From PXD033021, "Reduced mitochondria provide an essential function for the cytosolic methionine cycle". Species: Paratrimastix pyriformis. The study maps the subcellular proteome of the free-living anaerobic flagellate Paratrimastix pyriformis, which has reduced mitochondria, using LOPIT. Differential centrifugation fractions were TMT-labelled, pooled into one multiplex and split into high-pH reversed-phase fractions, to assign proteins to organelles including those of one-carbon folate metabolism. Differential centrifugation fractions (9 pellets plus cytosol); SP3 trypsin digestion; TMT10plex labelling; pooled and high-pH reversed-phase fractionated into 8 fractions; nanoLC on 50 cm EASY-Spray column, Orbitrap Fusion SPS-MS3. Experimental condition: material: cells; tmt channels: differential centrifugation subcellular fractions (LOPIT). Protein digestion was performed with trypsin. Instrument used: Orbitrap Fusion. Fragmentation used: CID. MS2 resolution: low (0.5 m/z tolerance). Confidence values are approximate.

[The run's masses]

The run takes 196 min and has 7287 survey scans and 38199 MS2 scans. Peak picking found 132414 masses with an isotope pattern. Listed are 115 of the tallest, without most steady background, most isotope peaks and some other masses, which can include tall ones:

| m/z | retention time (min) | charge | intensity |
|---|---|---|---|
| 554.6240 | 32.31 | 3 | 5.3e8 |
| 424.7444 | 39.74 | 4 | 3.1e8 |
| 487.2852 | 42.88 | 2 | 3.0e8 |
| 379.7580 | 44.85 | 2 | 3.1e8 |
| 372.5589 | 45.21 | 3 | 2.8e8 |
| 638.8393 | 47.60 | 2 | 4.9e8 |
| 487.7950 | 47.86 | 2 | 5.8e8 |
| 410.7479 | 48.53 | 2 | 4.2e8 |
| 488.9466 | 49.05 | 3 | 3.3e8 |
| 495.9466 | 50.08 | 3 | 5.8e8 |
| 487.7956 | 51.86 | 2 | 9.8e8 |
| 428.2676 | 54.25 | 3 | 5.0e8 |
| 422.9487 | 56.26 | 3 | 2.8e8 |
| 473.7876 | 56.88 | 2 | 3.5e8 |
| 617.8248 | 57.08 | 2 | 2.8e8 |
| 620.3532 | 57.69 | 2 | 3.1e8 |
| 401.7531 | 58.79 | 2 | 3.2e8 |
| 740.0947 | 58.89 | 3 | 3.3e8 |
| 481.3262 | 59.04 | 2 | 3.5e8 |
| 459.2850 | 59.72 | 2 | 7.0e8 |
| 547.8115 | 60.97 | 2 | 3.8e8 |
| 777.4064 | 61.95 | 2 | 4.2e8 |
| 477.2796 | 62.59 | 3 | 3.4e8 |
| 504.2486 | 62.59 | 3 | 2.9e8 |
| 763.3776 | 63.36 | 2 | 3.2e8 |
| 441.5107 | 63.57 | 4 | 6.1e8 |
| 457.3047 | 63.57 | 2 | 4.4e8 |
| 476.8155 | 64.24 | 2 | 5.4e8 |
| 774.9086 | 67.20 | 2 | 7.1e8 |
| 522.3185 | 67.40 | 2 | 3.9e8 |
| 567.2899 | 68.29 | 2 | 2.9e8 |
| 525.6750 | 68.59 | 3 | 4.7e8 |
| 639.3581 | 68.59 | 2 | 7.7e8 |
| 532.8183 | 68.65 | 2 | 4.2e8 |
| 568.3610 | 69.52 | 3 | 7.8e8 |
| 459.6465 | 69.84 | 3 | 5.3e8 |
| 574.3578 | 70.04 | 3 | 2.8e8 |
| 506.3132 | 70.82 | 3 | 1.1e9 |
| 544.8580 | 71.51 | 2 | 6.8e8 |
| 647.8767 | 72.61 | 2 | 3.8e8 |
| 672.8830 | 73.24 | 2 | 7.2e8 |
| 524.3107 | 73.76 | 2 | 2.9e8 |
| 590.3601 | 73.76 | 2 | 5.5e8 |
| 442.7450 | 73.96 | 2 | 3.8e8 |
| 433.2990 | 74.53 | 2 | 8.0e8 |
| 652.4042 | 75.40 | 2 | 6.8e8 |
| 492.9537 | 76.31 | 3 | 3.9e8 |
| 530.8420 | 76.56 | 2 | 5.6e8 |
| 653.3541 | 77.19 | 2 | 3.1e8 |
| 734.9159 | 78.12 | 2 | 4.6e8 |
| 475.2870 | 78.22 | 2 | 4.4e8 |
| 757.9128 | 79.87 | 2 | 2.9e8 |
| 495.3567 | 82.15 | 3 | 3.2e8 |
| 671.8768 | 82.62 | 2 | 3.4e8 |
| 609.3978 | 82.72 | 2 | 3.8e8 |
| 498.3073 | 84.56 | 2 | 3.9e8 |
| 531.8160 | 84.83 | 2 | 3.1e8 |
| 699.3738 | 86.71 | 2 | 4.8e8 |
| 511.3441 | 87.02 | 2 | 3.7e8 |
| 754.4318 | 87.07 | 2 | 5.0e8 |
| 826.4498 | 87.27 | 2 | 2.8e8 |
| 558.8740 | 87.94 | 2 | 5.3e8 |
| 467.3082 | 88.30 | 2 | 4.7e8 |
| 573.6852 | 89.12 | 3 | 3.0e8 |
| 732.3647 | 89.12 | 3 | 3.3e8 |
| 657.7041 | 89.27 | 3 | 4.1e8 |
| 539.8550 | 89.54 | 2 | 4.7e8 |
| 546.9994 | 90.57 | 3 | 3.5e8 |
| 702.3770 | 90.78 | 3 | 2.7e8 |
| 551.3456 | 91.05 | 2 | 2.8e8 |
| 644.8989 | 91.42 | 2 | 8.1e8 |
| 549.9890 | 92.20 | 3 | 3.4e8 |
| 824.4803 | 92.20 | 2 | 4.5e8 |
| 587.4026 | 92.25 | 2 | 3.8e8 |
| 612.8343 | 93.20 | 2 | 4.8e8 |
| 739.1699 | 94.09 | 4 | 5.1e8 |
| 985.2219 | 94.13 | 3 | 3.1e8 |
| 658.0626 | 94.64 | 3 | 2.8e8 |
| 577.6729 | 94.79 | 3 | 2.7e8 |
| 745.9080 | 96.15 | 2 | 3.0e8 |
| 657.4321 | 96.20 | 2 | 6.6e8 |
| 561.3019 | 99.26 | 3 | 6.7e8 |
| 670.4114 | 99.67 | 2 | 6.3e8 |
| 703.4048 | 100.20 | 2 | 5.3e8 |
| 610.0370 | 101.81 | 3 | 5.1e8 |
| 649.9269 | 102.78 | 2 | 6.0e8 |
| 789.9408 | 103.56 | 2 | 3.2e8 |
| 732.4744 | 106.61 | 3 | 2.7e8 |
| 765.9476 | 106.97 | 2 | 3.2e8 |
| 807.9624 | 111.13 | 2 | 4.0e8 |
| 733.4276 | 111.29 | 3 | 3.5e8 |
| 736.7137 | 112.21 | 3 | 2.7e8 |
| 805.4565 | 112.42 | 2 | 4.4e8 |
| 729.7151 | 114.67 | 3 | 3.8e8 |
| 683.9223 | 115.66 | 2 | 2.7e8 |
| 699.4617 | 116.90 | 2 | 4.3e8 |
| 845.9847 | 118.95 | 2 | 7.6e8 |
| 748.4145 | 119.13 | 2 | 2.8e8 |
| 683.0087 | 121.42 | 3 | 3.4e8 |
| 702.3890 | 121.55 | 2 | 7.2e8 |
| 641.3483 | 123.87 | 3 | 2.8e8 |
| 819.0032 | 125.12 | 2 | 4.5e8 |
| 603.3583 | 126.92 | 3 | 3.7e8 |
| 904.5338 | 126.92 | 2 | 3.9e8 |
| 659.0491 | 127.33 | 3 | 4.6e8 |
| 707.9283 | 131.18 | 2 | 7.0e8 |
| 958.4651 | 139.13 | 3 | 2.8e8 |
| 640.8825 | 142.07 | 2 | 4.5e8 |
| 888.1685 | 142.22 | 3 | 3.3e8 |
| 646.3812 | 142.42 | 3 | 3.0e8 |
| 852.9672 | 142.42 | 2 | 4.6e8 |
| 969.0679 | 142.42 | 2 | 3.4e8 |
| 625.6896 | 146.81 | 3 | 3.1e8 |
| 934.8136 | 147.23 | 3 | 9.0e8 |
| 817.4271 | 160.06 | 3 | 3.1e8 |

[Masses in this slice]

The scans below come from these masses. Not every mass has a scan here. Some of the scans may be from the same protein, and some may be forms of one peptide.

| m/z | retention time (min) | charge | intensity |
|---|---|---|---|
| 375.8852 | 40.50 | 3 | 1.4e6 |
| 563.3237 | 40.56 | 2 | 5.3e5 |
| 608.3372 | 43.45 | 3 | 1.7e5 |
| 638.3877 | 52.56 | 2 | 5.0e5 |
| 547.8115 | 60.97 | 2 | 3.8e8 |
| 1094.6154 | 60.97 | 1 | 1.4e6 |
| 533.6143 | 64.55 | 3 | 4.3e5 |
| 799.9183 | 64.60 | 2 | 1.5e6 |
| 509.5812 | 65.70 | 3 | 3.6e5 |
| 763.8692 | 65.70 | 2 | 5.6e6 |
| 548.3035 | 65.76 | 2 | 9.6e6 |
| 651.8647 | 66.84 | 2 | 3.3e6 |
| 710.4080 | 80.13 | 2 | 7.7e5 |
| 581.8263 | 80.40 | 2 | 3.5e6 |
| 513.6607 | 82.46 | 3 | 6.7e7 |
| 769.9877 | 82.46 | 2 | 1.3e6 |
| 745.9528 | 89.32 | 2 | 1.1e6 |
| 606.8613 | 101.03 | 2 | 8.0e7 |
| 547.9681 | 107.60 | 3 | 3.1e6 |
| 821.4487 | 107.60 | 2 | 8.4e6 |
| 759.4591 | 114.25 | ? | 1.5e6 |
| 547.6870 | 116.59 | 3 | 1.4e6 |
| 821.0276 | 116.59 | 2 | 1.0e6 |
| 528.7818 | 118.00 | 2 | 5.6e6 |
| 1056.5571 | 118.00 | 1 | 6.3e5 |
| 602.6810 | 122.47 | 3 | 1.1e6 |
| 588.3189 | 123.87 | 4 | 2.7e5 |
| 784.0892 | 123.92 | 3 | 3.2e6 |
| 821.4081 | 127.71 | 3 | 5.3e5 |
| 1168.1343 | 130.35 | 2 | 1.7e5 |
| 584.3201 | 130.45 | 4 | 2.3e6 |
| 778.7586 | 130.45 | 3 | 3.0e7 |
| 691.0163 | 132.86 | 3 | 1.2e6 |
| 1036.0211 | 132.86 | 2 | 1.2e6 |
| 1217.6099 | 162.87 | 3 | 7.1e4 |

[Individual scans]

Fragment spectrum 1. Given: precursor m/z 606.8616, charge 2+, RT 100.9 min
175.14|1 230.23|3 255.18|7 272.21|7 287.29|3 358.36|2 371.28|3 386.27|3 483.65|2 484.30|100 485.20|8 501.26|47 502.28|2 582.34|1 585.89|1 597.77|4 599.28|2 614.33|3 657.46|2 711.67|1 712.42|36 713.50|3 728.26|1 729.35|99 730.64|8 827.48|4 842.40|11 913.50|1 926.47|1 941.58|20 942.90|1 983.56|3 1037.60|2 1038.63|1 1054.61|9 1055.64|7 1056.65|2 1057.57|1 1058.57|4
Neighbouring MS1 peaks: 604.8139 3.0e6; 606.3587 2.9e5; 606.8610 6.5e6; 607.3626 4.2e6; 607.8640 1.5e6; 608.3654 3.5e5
Plausible peptides:
  [+229.1629]-GVDLDIVPR - 99%
Source protein: Dolichyl-diphosphooligosaccharide--protein glycosyltransferase subunit 1 (PAPYR_1777, A0ABQ8UTC9)
Explained peaks: y1+ (175.14); y2-NH3+ (255.18); y2+ (272.21); b1+ (287.29); a2+ (358.36); y3+ (371.28); b2+ (386.27); y4+ (484.30); y4+ 13C (485.20); b3+ (501.26); b3+ 13C (502.28); precursor-H2O++ (597.77); b4+ (614.33); y6+ (712.42); y6+ 13C (713.50); b5+ (729.35); y7+ (827.48); b6+ (842.40); b7+ (941.58)

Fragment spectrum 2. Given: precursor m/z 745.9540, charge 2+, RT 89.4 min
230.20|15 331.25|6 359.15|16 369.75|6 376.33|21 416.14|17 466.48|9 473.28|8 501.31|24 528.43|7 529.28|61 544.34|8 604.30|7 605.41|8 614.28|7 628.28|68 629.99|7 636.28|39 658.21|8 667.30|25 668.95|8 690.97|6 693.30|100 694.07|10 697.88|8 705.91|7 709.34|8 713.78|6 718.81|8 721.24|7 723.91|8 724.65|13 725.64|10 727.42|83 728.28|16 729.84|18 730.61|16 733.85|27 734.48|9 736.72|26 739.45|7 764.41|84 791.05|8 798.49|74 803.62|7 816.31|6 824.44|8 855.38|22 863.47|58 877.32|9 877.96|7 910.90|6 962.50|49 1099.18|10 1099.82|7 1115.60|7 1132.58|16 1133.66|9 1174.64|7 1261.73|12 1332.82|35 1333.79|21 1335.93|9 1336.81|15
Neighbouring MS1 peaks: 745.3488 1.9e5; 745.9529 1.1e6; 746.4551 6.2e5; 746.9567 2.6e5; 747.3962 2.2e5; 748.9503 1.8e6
Plausible peptides:
  [+229.1629]-EGIVVAGPYK[+229.1629] - 99%
Source protein: Dolichyl-diphosphooligosaccharide--protein glycosyltransferase subunit 1 (PAPYR_1777, A0ABQ8UTC9)
Explained peaks: a1+ (331.25); b1+ (359.15); y1+ (376.33); b2+ (416.14); a3+ (501.31); b3+ (529.28); b4+ (628.28); y3+ (636.28); y4+ (693.30); b5-H2O+ (709.34); b5+ (727.42); b5+ 13C (728.28); precursor-H2O++ (736.72); y5+ (764.41); b6+ (798.49); b7+ (855.38); y6+ (863.47); y7+ (962.50); y9+ (1132.58); y9+ 13C (1133.66)

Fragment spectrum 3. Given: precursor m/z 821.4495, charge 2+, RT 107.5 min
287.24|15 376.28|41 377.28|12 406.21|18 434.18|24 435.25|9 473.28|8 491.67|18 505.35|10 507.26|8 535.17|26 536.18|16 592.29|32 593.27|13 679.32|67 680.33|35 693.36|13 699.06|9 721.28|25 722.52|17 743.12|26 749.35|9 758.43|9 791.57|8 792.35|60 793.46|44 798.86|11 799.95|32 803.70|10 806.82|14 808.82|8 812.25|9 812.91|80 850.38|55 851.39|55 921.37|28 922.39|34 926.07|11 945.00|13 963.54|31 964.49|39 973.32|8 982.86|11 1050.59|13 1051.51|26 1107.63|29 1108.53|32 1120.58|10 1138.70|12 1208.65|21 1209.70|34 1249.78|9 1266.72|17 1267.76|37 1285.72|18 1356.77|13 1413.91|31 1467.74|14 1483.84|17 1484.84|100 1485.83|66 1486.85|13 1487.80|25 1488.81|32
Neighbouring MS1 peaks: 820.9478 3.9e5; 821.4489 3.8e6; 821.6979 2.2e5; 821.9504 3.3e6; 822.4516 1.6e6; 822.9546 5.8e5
Plausible peptides:
  [+229.1629]-GFTWELSSEK[+229.1629] - 99%
Source protein: Dolichyl-diphosphooligosaccharide--protein glycosyltransferase subunit 1 (PAPYR_1777, A0ABQ8UTC9)
Explained peaks: b1+ (287.24); y1+ (376.28); y1+ 13C (377.28); a2+ (406.21); b2+ (434.18); b2+ 13C (435.25); y2+ (505.35); a3+ (507.26); b3+ (535.17); y3+ (592.29); y3+ 13C (593.27); y4+ (679.32); y4+ 13C (680.33); a4+ (693.36); b4+ (721.28); y5+ (792.35); precursor-H2O++ (812.25); b5+ (850.38); y6+ (921.37); b6+ (963.54); b7+ (1050.59); y7+ (1107.63); y8+ (1208.65); b9+ (1266.72)

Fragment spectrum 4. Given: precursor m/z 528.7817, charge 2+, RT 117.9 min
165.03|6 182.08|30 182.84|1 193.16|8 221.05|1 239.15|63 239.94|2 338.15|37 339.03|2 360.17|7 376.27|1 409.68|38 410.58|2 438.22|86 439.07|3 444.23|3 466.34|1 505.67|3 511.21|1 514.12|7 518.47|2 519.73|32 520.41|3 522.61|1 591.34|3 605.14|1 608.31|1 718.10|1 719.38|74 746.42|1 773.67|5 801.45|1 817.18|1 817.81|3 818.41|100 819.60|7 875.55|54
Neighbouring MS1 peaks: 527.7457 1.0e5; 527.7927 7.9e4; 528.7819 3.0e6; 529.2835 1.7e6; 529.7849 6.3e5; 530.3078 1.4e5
Plausible peptides:
  [+229.1629]-VDFQVGY - 99%
Source protein: Dolichyl-diphosphooligosaccharide--protein glycosyltransferase subunit 1 (PAPYR_1777, A0ABQ8UTC9)
Explained peaks: y1-NH3+ (165.03); y1+ (182.08); y2+ (239.15); y3+ (338.15); b2+ (444.23); precursor-H2O++ (519.73); b3+ (591.34); b4+ (719.38); b5+ (818.41); b5+ 13C (819.60); b6+ (875.55)

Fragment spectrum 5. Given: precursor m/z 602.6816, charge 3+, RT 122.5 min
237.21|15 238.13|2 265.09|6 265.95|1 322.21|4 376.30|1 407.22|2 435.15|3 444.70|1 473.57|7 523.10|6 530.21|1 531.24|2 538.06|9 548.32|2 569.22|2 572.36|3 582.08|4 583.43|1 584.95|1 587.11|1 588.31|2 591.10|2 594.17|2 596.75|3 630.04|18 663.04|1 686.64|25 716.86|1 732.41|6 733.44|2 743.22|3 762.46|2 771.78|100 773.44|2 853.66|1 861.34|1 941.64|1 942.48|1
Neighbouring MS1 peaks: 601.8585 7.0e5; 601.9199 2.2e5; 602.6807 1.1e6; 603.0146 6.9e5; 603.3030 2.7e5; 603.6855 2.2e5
Plausible peptides:
  TYGLLDVVGRPTIVFR - 99%
Source protein: Dolichyl-diphosphooligosaccharide--protein glycosyltransferase subunit 1 (PAPYR_1777, A0ABQ8UTC9)
Explained peaks: a2+ (237.21); b2+ (265.09); b4+ (435.15); y8++ (473.57); y9++ (523.10); b10++ (538.06); b5+ (548.32); y10++ (572.36); precursor-H2O+++ (596.75); y11++ (630.04); y12++ (686.64); y6+ (732.41); y6+ 13C (733.44); y14++ (771.78)

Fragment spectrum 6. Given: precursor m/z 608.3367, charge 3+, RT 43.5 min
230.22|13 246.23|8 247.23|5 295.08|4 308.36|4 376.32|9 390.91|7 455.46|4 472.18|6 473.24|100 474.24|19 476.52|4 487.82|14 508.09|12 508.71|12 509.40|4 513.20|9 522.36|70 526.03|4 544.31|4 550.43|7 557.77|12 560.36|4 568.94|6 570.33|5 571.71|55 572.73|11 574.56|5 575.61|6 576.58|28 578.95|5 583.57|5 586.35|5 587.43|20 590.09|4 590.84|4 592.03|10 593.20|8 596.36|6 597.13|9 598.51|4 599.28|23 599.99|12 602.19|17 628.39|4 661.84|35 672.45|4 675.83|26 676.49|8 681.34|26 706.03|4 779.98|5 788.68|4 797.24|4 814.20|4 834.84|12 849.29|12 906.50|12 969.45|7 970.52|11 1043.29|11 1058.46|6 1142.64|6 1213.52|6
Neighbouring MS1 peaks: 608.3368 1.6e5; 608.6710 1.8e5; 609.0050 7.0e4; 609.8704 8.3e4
Plausible peptides:
  [+229.1629]-NQFTEGHVAHPK[+229.1629] - 99%
Source protein: Ribosomal protein L37 (PAPYR_5387, A0ABQ8UJ75)
Explained peaks: y1+ (376.32); y5++ (390.91); b2+ (472.18); y2+ (473.24); y2+ 13C (474.24); y7++ (487.82); b7-H2O++ (513.20); b7++ (522.36); b8++ (571.71); b10++ (675.83); y4+ (681.34); b5+ (849.29); b6+ (906.50); b7+ (1043.29); b8+ (1142.64); b9+ (1213.52)

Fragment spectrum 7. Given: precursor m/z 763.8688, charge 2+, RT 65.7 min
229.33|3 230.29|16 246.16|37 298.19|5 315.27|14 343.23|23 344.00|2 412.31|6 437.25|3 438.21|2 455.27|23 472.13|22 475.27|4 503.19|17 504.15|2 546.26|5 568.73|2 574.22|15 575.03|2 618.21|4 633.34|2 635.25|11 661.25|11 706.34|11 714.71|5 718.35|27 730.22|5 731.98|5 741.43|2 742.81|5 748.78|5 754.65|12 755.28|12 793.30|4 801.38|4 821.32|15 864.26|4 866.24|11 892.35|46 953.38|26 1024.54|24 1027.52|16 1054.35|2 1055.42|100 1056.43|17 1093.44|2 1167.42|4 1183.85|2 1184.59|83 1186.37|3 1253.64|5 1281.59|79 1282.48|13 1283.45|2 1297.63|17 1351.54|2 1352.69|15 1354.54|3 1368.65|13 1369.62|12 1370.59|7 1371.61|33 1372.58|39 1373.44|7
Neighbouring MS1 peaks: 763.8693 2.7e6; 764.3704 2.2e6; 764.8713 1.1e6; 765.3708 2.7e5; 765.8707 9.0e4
Plausible peptides:
  [+229.1629]-IC[+57.0215]ASC[+57.0215]AYPQ[+0.9840]AR - 98%
Source protein: Ribosomal protein L37 (PAPYR_5387, A0ABQ8UJ75)
Explained peaks: y2+ (246.16); a1+ (315.27); b1+ (343.23); y4-NH3+ (455.27); y4+ (472.13); a2+ (475.27); b2+ (503.19); b2+ 13C (504.15); a3+ (546.26); b3+ (574.22); b3+ 13C (575.03); y5-NH3+ (618.21); a4+ (633.34); y5+ (635.25); b4+ (661.25); y6+ (706.34); precursor-H2O++ (754.65); a5+ (793.30); b5+ (821.32); y7+ (866.24); b6+ (892.35); y8+ (953.38); y9+ (1024.54); b7+ (1055.42); b7+ 13C (1056.43); y10-NH3+ (1167.42); y10+ (1184.59); a9+ (1253.64); b9+ (1281.59); b9+ 13C (1282.48); b10+ (1352.69)

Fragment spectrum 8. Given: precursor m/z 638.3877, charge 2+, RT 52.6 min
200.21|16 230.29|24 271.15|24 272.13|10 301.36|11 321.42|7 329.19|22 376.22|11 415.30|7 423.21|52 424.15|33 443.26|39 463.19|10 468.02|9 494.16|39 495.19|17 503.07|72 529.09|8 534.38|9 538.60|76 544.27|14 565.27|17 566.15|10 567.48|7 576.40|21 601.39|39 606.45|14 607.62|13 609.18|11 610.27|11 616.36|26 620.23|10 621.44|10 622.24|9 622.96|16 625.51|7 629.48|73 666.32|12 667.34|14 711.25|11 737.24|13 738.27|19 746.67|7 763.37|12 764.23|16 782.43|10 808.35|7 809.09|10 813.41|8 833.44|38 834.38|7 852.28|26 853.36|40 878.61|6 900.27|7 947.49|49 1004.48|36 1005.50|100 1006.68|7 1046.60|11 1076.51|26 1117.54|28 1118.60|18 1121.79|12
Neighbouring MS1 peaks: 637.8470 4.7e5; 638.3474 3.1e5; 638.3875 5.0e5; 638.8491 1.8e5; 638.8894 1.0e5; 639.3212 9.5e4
Plausible peptides:
  [+229.1629]-VNPTTASK[+229.1629] - 45%
Source protein: Dolichyl-diphosphooligosaccharide--protein glycosyltransferase subunit 1 (PAPYR_1777, A0ABQ8UTC9), if the peptide is right
Explained peaks: a1+ (301.36); b1+ (329.19); y1+ (376.22); a2+ (415.30); b2+ (443.26); y2+ (463.19); y3+ (534.38); precursor-H2O++ (629.48); b6+ (813.41); y6+ (833.44); y6+ 13C (834.38); b7+ (900.27); y7+ (947.49)

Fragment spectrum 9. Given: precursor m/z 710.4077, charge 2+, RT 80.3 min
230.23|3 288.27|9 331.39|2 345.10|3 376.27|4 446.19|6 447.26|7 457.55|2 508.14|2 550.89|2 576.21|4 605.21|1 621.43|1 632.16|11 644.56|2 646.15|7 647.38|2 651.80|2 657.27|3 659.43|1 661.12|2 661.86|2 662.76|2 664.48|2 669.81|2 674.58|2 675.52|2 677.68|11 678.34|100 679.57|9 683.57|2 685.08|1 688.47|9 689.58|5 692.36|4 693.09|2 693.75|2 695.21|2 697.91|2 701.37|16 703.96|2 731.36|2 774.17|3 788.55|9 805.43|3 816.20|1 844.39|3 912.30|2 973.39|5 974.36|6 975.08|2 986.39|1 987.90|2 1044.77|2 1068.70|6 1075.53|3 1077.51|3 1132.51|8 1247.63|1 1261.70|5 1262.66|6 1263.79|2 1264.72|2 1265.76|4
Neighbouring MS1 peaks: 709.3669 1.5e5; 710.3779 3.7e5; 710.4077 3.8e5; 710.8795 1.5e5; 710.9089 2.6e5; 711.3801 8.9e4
Plausible peptides:
  [+229.1629]-TDADVLEAK[+229.1629] - 99%
Source protein: Dolichyl-diphosphooligosaccharide--protein glycosyltransferase subunit 1 (PAPYR_1777, A0ABQ8UTC9)
Explained peaks: y1+ (376.27); b2+ (446.19); y2+ (447.26); y3+ (576.21); b4+ (632.16); precursor-H2O++ (701.37); b5+ (731.36); y5+ (788.55); b6+ (844.39); b7+ (973.39)

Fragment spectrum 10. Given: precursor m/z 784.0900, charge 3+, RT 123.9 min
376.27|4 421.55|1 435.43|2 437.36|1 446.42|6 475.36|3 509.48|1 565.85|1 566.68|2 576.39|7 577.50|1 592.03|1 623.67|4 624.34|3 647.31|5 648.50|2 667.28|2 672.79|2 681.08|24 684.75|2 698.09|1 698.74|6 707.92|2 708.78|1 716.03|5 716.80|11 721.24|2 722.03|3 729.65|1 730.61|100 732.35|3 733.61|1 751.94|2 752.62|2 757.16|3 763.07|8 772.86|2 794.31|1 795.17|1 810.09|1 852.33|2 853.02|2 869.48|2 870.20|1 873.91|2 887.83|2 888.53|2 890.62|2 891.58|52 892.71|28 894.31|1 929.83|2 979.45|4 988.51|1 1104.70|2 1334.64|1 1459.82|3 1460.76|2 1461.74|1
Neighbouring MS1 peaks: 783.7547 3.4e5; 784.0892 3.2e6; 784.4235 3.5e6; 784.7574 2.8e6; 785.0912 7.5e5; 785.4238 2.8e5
Plausible peptides:
  [+229.1629]-ELM[+15.9949]IHFDDNVPFATVK[+229.1629] - 99%
Source protein: Dolichyl-diphosphooligosaccharide--protein glycosyltransferase subunit 1 (PAPYR_1777, A0ABQ8UTC9)
Explained peaks: y1+ (376.27); b5++ (435.43); y6++ (446.42); y2+ (475.36); y3+ (576.39); y3+ 13C (577.50); b8++ (623.67); y4+ (647.31); y4+ 13C (648.50); b9++ (681.08); b10++ (730.61); b12++ (852.33); b13++ (887.83); y6+ (891.58); y6+ 13C (892.71); y8+ (1104.70); b10+ (1459.82); b10+ 13C (1460.76)

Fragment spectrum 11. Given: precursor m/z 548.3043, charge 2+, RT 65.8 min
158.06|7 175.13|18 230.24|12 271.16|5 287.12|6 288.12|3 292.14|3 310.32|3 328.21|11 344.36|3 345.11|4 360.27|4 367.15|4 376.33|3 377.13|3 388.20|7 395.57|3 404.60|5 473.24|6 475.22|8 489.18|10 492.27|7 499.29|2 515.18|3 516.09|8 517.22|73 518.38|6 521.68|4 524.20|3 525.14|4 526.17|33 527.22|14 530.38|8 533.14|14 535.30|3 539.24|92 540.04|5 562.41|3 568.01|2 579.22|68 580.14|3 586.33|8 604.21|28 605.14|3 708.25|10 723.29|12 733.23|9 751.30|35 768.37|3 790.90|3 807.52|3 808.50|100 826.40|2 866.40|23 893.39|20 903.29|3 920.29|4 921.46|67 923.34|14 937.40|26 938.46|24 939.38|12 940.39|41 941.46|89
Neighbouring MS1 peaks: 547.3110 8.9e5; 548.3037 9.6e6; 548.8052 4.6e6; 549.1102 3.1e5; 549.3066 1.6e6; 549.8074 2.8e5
Plausible peptides:
  [+229.1629]-GTQ[+0.9840]SFGLR - 99%
Source protein: Ribosomal protein L37 (PAPYR_5387, A0ABQ8UJ75)
Explained peaks: y1-NH3+ (158.06); y1+ (175.13); y2-NH3+ (271.16); b1+ (287.12); y2+ (288.12); y3-NH3+ (328.21); y3+ (345.11); a2+ (360.27); b2+ (388.20); y4-NH3+ (475.22); a3+ (489.18); y4+ (492.27); b3-H2O+ (499.29); b3+ (517.22); b3+ 13C (518.38); precursor-H2O++ (539.24); y5+ (579.22); y5+ 13C (580.14); b4-H2O+ (586.33); b4+ (604.21); b4+ 13C (605.14); y6+ (708.25); a5+ (723.29); b5-H2O+ (733.23); b5+ (751.30); b6+ (808.50); a7+ (893.39); b7+ (921.46)

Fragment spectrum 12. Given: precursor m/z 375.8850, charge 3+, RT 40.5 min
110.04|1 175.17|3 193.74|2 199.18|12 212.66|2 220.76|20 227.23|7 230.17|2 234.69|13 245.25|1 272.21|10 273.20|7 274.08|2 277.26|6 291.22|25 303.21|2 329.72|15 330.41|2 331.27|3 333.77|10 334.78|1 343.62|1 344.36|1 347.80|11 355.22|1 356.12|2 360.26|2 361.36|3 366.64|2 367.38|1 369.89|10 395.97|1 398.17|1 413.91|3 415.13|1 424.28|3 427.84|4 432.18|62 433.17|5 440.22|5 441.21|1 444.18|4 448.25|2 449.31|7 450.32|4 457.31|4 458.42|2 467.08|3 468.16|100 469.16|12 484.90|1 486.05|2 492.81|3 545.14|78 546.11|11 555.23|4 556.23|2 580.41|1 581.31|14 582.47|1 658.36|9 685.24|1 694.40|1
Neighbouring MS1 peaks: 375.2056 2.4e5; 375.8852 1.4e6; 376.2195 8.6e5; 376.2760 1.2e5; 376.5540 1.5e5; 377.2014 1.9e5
Plausible peptides:
  [+229.1629]-THIIC[+57.0215]PR - 99%
Source protein: Ribosomal protein L37 (PAPYR_5387, A0ABQ8UJ75)
Explained peaks: y1+ (175.17); b2++ (234.69); y2+ (272.21); b3++ (291.22); y5++ (329.72); b1+ (331.27); b4++ (347.80); precursor-H2O+++ (369.89); b5++ (427.84); y3+ (432.18); y3+ 13C (433.17); a2+ (440.22); b2+ (468.16); b2+ 13C (469.16); y4+ (545.14); y4+ 13C (546.11); b3+ (581.31); b3+ 13C (582.47); y5+ (658.36)

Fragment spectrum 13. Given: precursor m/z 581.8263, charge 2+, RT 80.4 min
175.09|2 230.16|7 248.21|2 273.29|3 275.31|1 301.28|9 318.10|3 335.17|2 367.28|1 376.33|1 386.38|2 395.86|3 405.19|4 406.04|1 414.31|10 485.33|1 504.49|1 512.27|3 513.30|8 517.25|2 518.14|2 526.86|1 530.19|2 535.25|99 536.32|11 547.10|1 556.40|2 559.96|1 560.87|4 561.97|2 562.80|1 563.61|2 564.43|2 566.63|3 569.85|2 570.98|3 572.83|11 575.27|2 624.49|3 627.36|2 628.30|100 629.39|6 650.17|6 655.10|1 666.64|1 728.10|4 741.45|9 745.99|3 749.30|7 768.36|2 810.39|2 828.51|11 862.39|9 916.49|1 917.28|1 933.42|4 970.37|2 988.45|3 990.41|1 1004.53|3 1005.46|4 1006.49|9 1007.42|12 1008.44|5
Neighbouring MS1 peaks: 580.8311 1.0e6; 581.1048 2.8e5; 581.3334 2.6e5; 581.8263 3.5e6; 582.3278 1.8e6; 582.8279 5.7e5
Plausible peptides:
  [+229.1629]-ALVDLSC[+57.0215]R - 99%
Source protein: Glucosamine-6-phosphate deaminase 1 (PAPYR_3177, A0ABQ8USP2)
Explained peaks: a1+ (273.29); b1+ (301.28); y2-NH3+ (318.10); y3-NH3+ (405.19); y3-NH3+ 13C (406.04); b2+ (414.31); b3+ (513.30); y4+ (535.25); y4+ 13C (536.32); precursor-H2O++ (572.83); b4+ (628.30); b4+ 13C (629.39); y5+ (650.17); b5+ (741.45); y6+ (749.30); b6-H2O+ (810.39); b6+ (828.51); y7+ (862.39); b7-H2O+ (970.37); b7+ (988.45)

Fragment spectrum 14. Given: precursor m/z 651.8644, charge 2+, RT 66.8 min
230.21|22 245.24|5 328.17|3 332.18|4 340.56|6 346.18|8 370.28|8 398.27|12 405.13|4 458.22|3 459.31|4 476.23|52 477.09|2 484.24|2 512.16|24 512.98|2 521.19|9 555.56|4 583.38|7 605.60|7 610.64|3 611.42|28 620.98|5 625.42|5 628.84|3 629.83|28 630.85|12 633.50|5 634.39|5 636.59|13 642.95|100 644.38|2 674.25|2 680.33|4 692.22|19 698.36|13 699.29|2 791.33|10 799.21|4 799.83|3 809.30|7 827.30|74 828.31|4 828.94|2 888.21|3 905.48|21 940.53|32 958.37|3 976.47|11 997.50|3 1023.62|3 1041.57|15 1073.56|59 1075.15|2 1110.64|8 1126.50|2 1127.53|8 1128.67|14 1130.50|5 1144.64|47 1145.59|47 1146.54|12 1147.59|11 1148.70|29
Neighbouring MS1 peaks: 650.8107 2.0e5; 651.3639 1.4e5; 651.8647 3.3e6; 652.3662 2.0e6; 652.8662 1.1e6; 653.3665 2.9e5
Plausible peptides:
  [+229.1629]-PANVSELTSR - 99%
Source protein: Uncharacterized protein (PAPYR_4698, A0ABQ8UNV3)
Explained peaks: y3-NH3+ (346.18); a2+ (370.28); b2+ (398.27); y4-H2O+ (458.22); y4-NH3+ (459.31); y4+ (476.23); y4+ 13C (477.09); a3+ (484.24); b3+ (512.16); b3+ 13C (512.98); a4+ (583.38); b4+ (611.42); precursor-H2O++ (642.95); y6-H2O+ (674.25); b5-H2O+ (680.33); y6+ (692.22); b5+ (698.36); b5+ 13C (699.29); y7+ (791.33); b6-H2O+ (809.30); b6+ (827.30); b6+ 13C (828.31); y8+ (905.48); b7+ (940.53); y9-H2O+ (958.37); y9+ (976.47); b8-H2O+ (1023.62); b8+ (1041.57); b9-H2O+ (1110.64); b9+ (1128.67)

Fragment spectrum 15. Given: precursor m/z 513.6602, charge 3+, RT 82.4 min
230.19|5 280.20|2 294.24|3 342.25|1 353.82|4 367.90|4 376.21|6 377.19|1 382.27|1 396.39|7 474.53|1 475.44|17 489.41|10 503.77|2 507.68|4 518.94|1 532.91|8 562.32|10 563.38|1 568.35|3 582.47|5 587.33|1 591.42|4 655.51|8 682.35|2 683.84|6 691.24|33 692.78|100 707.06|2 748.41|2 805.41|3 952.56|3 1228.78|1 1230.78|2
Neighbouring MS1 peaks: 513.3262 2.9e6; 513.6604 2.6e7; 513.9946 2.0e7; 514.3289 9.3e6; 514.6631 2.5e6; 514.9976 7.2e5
Plausible peptides:
  [+229.1629]-K[+229.1629]FGWSVK[+229.1629] - 99%
Source protein: Ribosomal protein L37 (PAPYR_5387, A0ABQ8UJ75)
Explained peaks: b1++ (294.24); b2++ (367.90); y1+ (376.21); y1+ 13C (377.19); b3++ (396.39); y2+ (475.44); b4++ (489.41); precursor-H2O+++ (507.68); b5++ (532.91); y3+ (562.32); y3+ 13C (563.38); b6++ (582.47); y4+ (748.41); y5+ (805.41); y6+ (952.56)

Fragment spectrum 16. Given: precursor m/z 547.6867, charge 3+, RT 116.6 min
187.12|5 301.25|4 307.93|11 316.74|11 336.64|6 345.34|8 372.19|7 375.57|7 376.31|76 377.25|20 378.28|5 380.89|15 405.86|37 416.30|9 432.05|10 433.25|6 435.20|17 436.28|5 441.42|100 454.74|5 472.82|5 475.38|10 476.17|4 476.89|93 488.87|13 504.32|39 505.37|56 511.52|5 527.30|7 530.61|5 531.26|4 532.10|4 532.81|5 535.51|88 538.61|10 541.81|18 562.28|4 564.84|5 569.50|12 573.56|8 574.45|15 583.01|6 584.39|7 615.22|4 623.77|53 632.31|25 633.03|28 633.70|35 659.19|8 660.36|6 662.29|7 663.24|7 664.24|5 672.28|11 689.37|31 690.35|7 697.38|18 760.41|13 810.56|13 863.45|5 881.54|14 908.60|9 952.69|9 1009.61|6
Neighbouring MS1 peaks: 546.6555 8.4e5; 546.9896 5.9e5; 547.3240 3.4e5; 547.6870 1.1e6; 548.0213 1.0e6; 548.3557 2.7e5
Plausible peptides:
  [+229.1629]-AVALILAAGQQK[+229.1629] - 99%
Source protein: Glucosamine-6-phosphate deaminase 1 (PAPYR_3177, A0ABQ8USP2)
Explained peaks: b1+ (301.25); y3++ (316.74); y4++ (345.34); a2+ (372.19); y1+ (376.31); y1+ 13C (377.25); y5++ (380.89); b6++ (405.86); y6++ (416.30); b7++ (441.42); y7++ (472.82); b8++ (476.89); y2+ (504.32); b9++ (505.37); precursor-H2O+++ (541.81); b10++ (569.50); b4+ (584.39); y3+ (632.31); b11++ (633.70); y4-NH3+ (672.28); y4+ (689.37); y4+ 13C (690.35); b5+ (697.38); y5+ (760.41); b6+ (810.56); b7+ (881.54); b8+ (952.69); b9+ (1009.61)

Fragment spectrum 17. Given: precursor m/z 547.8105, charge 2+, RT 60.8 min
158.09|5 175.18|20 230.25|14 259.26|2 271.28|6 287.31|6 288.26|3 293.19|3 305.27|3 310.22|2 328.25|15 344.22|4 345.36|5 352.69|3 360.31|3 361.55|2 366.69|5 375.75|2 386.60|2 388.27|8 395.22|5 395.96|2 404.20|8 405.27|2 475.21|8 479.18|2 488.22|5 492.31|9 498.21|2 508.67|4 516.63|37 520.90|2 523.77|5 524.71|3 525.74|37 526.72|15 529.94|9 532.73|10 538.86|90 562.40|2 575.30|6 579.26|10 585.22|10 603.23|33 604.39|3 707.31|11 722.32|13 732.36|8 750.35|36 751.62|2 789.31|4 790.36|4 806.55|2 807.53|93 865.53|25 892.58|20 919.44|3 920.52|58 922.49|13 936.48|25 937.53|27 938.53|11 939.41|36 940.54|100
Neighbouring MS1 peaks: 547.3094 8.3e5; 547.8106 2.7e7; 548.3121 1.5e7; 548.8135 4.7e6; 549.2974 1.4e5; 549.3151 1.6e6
Against scan 11, the neutral mass is about 0.99 Da lighter. Recurring here: scan 11's b1+, b2+, y1+, y4+ and y5+.
Plausible peptides:
  [+229.1629]-GTQSFGLR - 99%
Source protein: Ribosomal protein L37 (PAPYR_5387, A0ABQ8UJ75)
Explained peaks: y1-NH3+ (158.09); y1+ (175.18); a1+ (259.26); y2-NH3+ (271.28); b1+ (287.31); y3-NH3+ (328.25); a2+ (360.31); b2+ (388.27); y4-NH3+ (475.21); a3+ (488.22); y4+ (492.31); b3-H2O+ (498.21); precursor-H2O++ (538.86); y5-NH3+ (562.40); a4+ (575.30); y5+ (579.26); b4-H2O+ (585.22); b4+ (603.23); b4+ 13C (604.39); y6+ (707.31); a5+ (722.32); b5-H2O+ (732.36); b5+ (750.35); b6-H2O+ (789.31); b6+ (807.53); a7+ (892.58); b7+ (920.52)

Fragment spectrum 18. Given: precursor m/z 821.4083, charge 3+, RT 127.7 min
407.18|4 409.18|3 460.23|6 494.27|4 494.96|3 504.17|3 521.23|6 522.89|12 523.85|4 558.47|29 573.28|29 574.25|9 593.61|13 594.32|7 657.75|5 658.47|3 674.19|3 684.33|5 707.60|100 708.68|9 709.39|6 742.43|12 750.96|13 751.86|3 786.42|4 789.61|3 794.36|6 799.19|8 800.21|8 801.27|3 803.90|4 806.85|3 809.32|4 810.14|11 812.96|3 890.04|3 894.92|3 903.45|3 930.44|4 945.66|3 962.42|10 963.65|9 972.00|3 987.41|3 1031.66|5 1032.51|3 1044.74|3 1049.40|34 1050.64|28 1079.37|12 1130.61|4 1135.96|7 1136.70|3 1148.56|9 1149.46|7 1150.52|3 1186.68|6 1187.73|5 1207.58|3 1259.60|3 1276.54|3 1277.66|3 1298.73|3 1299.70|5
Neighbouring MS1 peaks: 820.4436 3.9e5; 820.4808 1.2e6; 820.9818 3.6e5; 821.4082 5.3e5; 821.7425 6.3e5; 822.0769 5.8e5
Plausible peptides:
  [+229.1629]-MVIPM[+15.9949]LGGAAQVSYDYNTMR - 98%
Source protein: Dolichyl-diphosphooligosaccharide--protein glycosyltransferase subunit 1 (PAPYR_1777, A0ABQ8UTC9)
Explained peaks: y3+ (407.18); b2+ (460.23); y4-NH3+ (504.17); y4+ (521.23); b8++ (522.89); b9++ (558.47); b3+ (573.28); b3+ 13C (574.25); y5+ (684.33); b12++ (707.60); b13++ (750.96); b15++ (890.04); b6+ (930.44); y7+ (962.42); y8+ (1049.40); b18++ (1079.37); y9+ (1148.56); y9+ 13C (1149.46); b10+ (1186.68); b10+ 13C (1187.73); y10+ (1276.54)

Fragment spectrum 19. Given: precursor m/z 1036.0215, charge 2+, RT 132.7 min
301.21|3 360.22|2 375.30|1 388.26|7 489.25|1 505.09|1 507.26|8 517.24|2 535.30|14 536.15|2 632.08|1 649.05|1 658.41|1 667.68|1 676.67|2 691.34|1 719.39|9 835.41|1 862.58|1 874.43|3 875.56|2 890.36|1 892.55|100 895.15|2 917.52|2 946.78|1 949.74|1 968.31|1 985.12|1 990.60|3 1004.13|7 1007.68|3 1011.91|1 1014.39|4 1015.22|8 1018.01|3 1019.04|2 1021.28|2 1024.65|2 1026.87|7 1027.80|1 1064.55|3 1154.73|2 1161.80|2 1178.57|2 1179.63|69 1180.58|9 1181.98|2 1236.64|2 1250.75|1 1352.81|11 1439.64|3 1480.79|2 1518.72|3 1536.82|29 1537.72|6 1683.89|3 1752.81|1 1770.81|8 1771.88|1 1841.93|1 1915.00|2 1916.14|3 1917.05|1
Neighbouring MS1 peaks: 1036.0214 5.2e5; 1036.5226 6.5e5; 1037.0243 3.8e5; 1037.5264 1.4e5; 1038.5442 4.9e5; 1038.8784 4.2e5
Plausible peptides:
  [+229.1629]-ASFPSPTFDGPFSELSR - 99%
Source protein: Glucosamine-6-phosphate deaminase 1 (PAPYR_3177, A0ABQ8USP2)
Explained peaks: b1+ (301.21); a2+ (360.22); y3+ (375.30); b2+ (388.26); a3+ (507.26); b3-H2O+ (517.24); b3+ (535.30); b3+ 13C (536.15); b5+ (719.39); y7+ (835.41); y8-H2O+ (874.43); y8+ (892.55); b7+ (917.52); y9-NH3+ (990.60); y9+ (1007.68); b8+ (1064.55); b9+ (1179.63); b9+ 13C (1180.58); b10+ (1236.64); y12+ (1352.81); y13+ (1439.64); b12+ (1480.79); y14-H2O+ (1518.72); y14+ (1536.82); y14+ 13C (1537.72); y15+ (1683.89); y16-H2O+ (1752.81); y16+ (1770.81); y16+ 13C (1771.88)

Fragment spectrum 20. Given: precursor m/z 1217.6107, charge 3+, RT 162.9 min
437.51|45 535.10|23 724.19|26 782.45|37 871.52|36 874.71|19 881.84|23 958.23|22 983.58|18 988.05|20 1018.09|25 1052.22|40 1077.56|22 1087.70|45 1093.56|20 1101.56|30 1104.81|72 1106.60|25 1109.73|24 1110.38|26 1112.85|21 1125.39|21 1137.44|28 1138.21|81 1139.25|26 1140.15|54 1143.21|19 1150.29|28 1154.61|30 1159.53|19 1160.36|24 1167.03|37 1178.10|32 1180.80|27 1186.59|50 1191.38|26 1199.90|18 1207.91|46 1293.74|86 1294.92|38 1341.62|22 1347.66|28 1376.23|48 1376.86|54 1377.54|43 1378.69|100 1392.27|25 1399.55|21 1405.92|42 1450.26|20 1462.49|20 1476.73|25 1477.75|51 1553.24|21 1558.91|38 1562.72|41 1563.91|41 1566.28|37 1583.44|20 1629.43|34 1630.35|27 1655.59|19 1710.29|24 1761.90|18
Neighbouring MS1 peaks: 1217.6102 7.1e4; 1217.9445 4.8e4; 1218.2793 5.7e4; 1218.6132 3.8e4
Plausible peptides:
  [+229.1629]-LLLDSC[+57.0215]M[+15.9949]TILAGPESLQWPVQSETEAAASMR at M+1 - 60%
Source protein: Dolichyl-diphosphooligosaccharide--protein glycosyltransferase subunit 1 (PAPYR_1777, A0ABQ8UTC9), if the peptide is right
Explained peaks: y5+ (535.10); y10+ (1052.22); y20++ (1087.70); b18++ (1137.44); b19++ (1186.59); y13+ (1376.86); b10+ (1405.92); b11+ (1476.73); y14+ (1562.72); y14+ 13C (1563.91); b28++ (1629.43)

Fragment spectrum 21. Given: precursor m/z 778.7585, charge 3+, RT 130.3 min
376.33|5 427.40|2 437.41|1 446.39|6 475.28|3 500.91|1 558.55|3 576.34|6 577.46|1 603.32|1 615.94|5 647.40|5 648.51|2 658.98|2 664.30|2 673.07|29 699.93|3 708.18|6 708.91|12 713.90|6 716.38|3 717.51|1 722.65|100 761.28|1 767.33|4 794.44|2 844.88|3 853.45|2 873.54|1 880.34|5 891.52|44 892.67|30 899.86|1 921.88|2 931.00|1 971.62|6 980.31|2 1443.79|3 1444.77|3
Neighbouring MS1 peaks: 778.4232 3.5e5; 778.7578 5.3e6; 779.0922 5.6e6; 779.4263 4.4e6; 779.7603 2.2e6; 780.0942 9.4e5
Relative to scan 10, this peptide measures about 15.99 Da lighter. Shared peaks include that scan's y1+, y2+, y3+, y4+, y6+ and y6++. Shifted by that mass, divided by the ion's charge: that scan's b5++ to 427.40, b9++ to 673.07, b10+ to 1443.79, b10++ to 722.65.
Plausible peptides:
  [+229.1629]-ELMIHFDDNVPFATVK[+229.1629] - 99%
Source protein: Dolichyl-diphosphooligosaccharide--protein glycosyltransferase subunit 1 (PAPYR_1777, A0ABQ8UTC9)
Explained peaks: y1+ (376.33); b5++ (427.40); y6++ (446.39); y2+ (475.28); y3+ (576.34); y3+ 13C (577.46); b3+ (603.32); y4+ (647.40); y4+ 13C (648.51); b9++ (673.07); b4+ (716.38); b4+ 13C (717.51); b10++ (722.65); y5+ (794.44); b12++ (844.88); b5+ (853.45); y6+ (891.52); y6+ 13C (892.67); b10+ (1443.79); b10+ 13C (1444.77)

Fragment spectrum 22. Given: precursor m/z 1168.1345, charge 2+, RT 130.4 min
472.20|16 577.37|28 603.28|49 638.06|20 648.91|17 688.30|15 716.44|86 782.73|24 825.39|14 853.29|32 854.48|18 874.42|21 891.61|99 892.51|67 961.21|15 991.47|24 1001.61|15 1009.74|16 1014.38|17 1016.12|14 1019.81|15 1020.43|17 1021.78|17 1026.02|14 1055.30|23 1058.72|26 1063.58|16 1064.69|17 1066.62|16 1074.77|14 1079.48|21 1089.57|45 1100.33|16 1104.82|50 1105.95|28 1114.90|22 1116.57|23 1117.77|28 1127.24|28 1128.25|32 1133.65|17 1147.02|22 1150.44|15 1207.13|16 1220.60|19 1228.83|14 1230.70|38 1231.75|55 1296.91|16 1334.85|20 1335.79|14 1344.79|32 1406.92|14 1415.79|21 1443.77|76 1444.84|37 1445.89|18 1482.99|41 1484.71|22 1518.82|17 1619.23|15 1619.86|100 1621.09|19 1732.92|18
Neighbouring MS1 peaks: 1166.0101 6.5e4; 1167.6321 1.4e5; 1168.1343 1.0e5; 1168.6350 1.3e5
Plausible peptides:
  [+229.1629]-ELMIHFDDNVPFATVK[+229.1629] at M+1 - 98%
Source protein: Dolichyl-diphosphooligosaccharide--protein glycosyltransferase subunit 1 (PAPYR_1777, A0ABQ8UTC9)
Explained peaks: b2+ (472.20); b3+ (603.28); b4+ (716.44); a5+ (825.39); b5+ (853.29); b5+ 13C (854.48); y6+ (891.61); y6+ 13C (892.51); y8+ (1104.82); y8+ 13C (1105.95); b8+ (1230.70); y10+ (1334.85); y10+ 13C (1335.79); b9+ (1344.79); b10+ (1443.77); b10+ 13C (1444.84)

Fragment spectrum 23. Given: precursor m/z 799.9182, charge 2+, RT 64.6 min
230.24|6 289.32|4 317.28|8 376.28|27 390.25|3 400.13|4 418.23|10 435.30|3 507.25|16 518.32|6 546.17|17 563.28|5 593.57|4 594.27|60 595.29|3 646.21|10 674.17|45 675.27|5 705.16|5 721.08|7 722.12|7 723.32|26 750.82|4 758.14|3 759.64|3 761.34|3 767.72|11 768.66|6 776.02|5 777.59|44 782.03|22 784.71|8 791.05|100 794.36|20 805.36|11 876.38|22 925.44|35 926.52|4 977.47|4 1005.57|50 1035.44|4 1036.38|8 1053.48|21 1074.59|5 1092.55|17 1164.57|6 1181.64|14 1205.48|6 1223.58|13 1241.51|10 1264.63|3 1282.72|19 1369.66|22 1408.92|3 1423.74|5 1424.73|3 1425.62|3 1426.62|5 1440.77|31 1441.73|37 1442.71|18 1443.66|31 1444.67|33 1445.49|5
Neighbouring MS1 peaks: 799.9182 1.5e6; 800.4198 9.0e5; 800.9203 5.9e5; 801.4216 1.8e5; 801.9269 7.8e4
Plausible peptides:
  [+229.1629]-STQQMAESMK[+229.1629] - 99%
Source protein: SNF7 family protein (PAPYR_4146, A0ABQ8UN83)
Explained peaks: a1+ (289.32); b1+ (317.28); y1+ (376.28); a2+ (390.25); b2-H2O+ (400.13); b2+ (418.23); y2+ (507.25); a3+ (518.32); b3+ (546.17); y3+ (594.27); y3+ 13C (595.29); a4+ (646.21); b4+ (674.17); b4+ 13C (675.27); y4+ (723.32); precursor-H2O++ (791.05); y5+ (794.36); b5+ (805.36); b6+ (876.38); y6+ (925.44); y6+ 13C (926.52); a7+ (977.47); b7+ (1005.57); y7-H2O+ (1035.44); y7-NH3+ (1036.38); y7+ (1053.48); b8-H2O+ (1074.59); b8+ (1092.55); y8-NH3+ (1164.57); y8+ (1181.64); b9-H2O+ (1205.48); b9+ (1223.58); y9-H2O+ (1264.63); y9+ (1282.72)

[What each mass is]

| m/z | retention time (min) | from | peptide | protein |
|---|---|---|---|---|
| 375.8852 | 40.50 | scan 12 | [+229.1629]-THIIC[+57.0215]PR | Ribosomal protein L37 (A0ABQ8UJ75) |
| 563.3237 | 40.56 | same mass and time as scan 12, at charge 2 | [+229.1629]-THIIC[+57.0215]PR | Ribosomal protein L37 (A0ABQ8UJ75) |
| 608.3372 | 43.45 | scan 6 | [+229.1629]-NQFTEGHVAHPK[+229.1629] | Ribosomal protein L37 (A0ABQ8UJ75) |
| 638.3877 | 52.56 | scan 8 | [+229.1629]-VNPTTASK[+229.1629] (only a guess) | Dolichyl-diphosphooligosaccharide--protein glycosyltransferase subunit 1 (A0ABQ8UTC9), if the peptide is right |
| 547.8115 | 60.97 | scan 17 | [+229.1629]-GTQSFGLR | Ribosomal protein L37 (A0ABQ8UJ75) |
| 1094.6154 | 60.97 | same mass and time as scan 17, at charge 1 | [+229.1629]-GTQSFGLR | Ribosomal protein L37 (A0ABQ8UJ75) |
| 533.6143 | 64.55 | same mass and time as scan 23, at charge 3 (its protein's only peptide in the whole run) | [+229.1629]-STQQMAESMK[+229.1629] | SNF7 family protein (A0ABQ8UN83) (rests on one peptide) |
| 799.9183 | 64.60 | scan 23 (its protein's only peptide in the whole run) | [+229.1629]-STQQMAESMK[+229.1629] | SNF7 family protein (A0ABQ8UN83) (rests on one peptide) |
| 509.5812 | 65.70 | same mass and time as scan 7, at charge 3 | [+229.1629]-IC[+57.0215]ASC[+57.0215]AYPQ[+0.9840]AR | Ribosomal protein L37 (A0ABQ8UJ75) |
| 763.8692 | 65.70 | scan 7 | [+229.1629]-IC[+57.0215]ASC[+57.0215]AYPQ[+0.9840]AR | Ribosomal protein L37 (A0ABQ8UJ75) |
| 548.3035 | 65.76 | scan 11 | [+229.1629]-GTQ[+0.9840]SFGLR | Ribosomal protein L37 (A0ABQ8UJ75) |
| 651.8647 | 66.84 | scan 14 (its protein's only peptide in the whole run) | [+229.1629]-PANVSELTSR | Uncharacterized protein (A0ABQ8UNV3) (rests on one peptide) |
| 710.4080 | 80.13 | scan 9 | [+229.1629]-TDADVLEAK[+229.1629] | Dolichyl-diphosphooligosaccharide--protein glycosyltransferase subunit 1 (A0ABQ8UTC9) |
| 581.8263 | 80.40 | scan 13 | [+229.1629]-ALVDLSC[+57.0215]R | Glucosamine-6-phosphate deaminase 1 (A0ABQ8USP2) |
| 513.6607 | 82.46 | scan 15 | [+229.1629]-K[+229.1629]FGWSVK[+229.1629] | Ribosomal protein L37 (A0ABQ8UJ75) |
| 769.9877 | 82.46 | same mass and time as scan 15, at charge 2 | [+229.1629]-K[+229.1629]FGWSVK[+229.1629] | Ribosomal protein L37 (A0ABQ8UJ75) |
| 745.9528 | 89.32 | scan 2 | [+229.1629]-EGIVVAGPYK[+229.1629] | Dolichyl-diphosphooligosaccharide--protein glycosyltransferase subunit 1 (A0ABQ8UTC9) |
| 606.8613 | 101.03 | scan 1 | [+229.1629]-GVDLDIVPR | Dolichyl-diphosphooligosaccharide--protein glycosyltransferase subunit 1 (A0ABQ8UTC9) |
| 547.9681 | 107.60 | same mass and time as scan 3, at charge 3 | [+229.1629]-GFTWELSSEK[+229.1629] | Dolichyl-diphosphooligosaccharide--protein glycosyltransferase subunit 1 (A0ABQ8UTC9) |
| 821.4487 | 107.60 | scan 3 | [+229.1629]-GFTWELSSEK[+229.1629] | Dolichyl-diphosphooligosaccharide--protein glycosyltransferase subunit 1 (A0ABQ8UTC9) |
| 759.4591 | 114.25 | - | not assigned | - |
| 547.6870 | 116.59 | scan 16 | [+229.1629]-AVALILAAGQQK[+229.1629] | Glucosamine-6-phosphate deaminase 1 (A0ABQ8USP2) |
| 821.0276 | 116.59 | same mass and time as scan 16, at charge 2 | [+229.1629]-AVALILAAGQQK[+229.1629] | Glucosamine-6-phosphate deaminase 1 (A0ABQ8USP2) |
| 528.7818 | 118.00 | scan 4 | [+229.1629]-VDFQVGY | Dolichyl-diphosphooligosaccharide--protein glycosyltransferase subunit 1 (A0ABQ8UTC9) |
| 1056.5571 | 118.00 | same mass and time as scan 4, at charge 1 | [+229.1629]-VDFQVGY | Dolichyl-diphosphooligosaccharide--protein glycosyltransferase subunit 1 (A0ABQ8UTC9) |
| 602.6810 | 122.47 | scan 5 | TYGLLDVVGRPTIVFR | Dolichyl-diphosphooligosaccharide--protein glycosyltransferase subunit 1 (A0ABQ8UTC9) |
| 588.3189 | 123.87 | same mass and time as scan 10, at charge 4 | [+229.1629]-ELM[+15.9949]IHFDDNVPFATVK[+229.1629] | Dolichyl-diphosphooligosaccharide--protein glycosyltransferase subunit 1 (A0ABQ8UTC9) |
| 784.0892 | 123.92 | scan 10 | [+229.1629]-ELM[+15.9949]IHFDDNVPFATVK[+229.1629] | Dolichyl-diphosphooligosaccharide--protein glycosyltransferase subunit 1 (A0ABQ8UTC9) |
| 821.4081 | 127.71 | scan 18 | [+229.1629]-MVIPM[+15.9949]LGGAAQVSYDYNTMR | Dolichyl-diphosphooligosaccharide--protein glycosyltransferase subunit 1 (A0ABQ8UTC9) |
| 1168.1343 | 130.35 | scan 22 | [+229.1629]-ELMIHFDDNVPFATVK[+229.1629] at M+1 | Dolichyl-diphosphooligosaccharide--protein glycosyltransferase subunit 1 (A0ABQ8UTC9) |
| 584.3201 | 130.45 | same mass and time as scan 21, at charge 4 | [+229.1629]-ELMIHFDDNVPFATVK[+229.1629] | Dolichyl-diphosphooligosaccharide--protein glycosyltransferase subunit 1 (A0ABQ8UTC9) |
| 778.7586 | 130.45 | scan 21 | [+229.1629]-ELMIHFDDNVPFATVK[+229.1629] | Dolichyl-diphosphooligosaccharide--protein glycosyltransferase subunit 1 (A0ABQ8UTC9) |
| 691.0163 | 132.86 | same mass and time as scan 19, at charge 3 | [+229.1629]-ASFPSPTFDGPFSELSR | Glucosamine-6-phosphate deaminase 1 (A0ABQ8USP2) |
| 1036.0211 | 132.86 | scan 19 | [+229.1629]-ASFPSPTFDGPFSELSR | Glucosamine-6-phosphate deaminase 1 (A0ABQ8USP2) |
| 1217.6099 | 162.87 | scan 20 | [+229.1629]-LLLDSC[+57.0215]M[+15.9949]TILAGPESLQWPVQSETEAAASMR at M+1 (uncertain) | Dolichyl-diphosphooligosaccharide--protein glycosyltransferase subunit 1 (A0ABQ8UTC9), if the peptide is right |

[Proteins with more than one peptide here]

- Scans 1, 2, 3, 4, 5, 9, 10, 18, 21 and 22: 8 peptides of Dolichyl-diphosphooligosaccharide--protein glycosyltransferase subunit 1 (PAPYR_1777, A0ABQ8UTC9). These scans cover residues 129-137, 228-237, 246-261, 344-352, 361-367, 424-449 and 452-471 of its 754 residues. Scans 8 and 20 may belong here too.
- Scans 6, 7, 11, 12, 15 and 17: 5 peptides of Ribosomal protein L37 (PAPYR_5387, A0ABQ8UJ75). These scans cover residues 4-11, 15-21, 33-43, 46-52 and 76-87 of its 96 residues.
- Scans 13, 16 and 19: 3 peptides of Glucosamine-6-phosphate deaminase 1 (PAPYR_3177, A0ABQ8USP2). These scans cover residues 284-295, 381-388 and 771-787 of its 839 residues.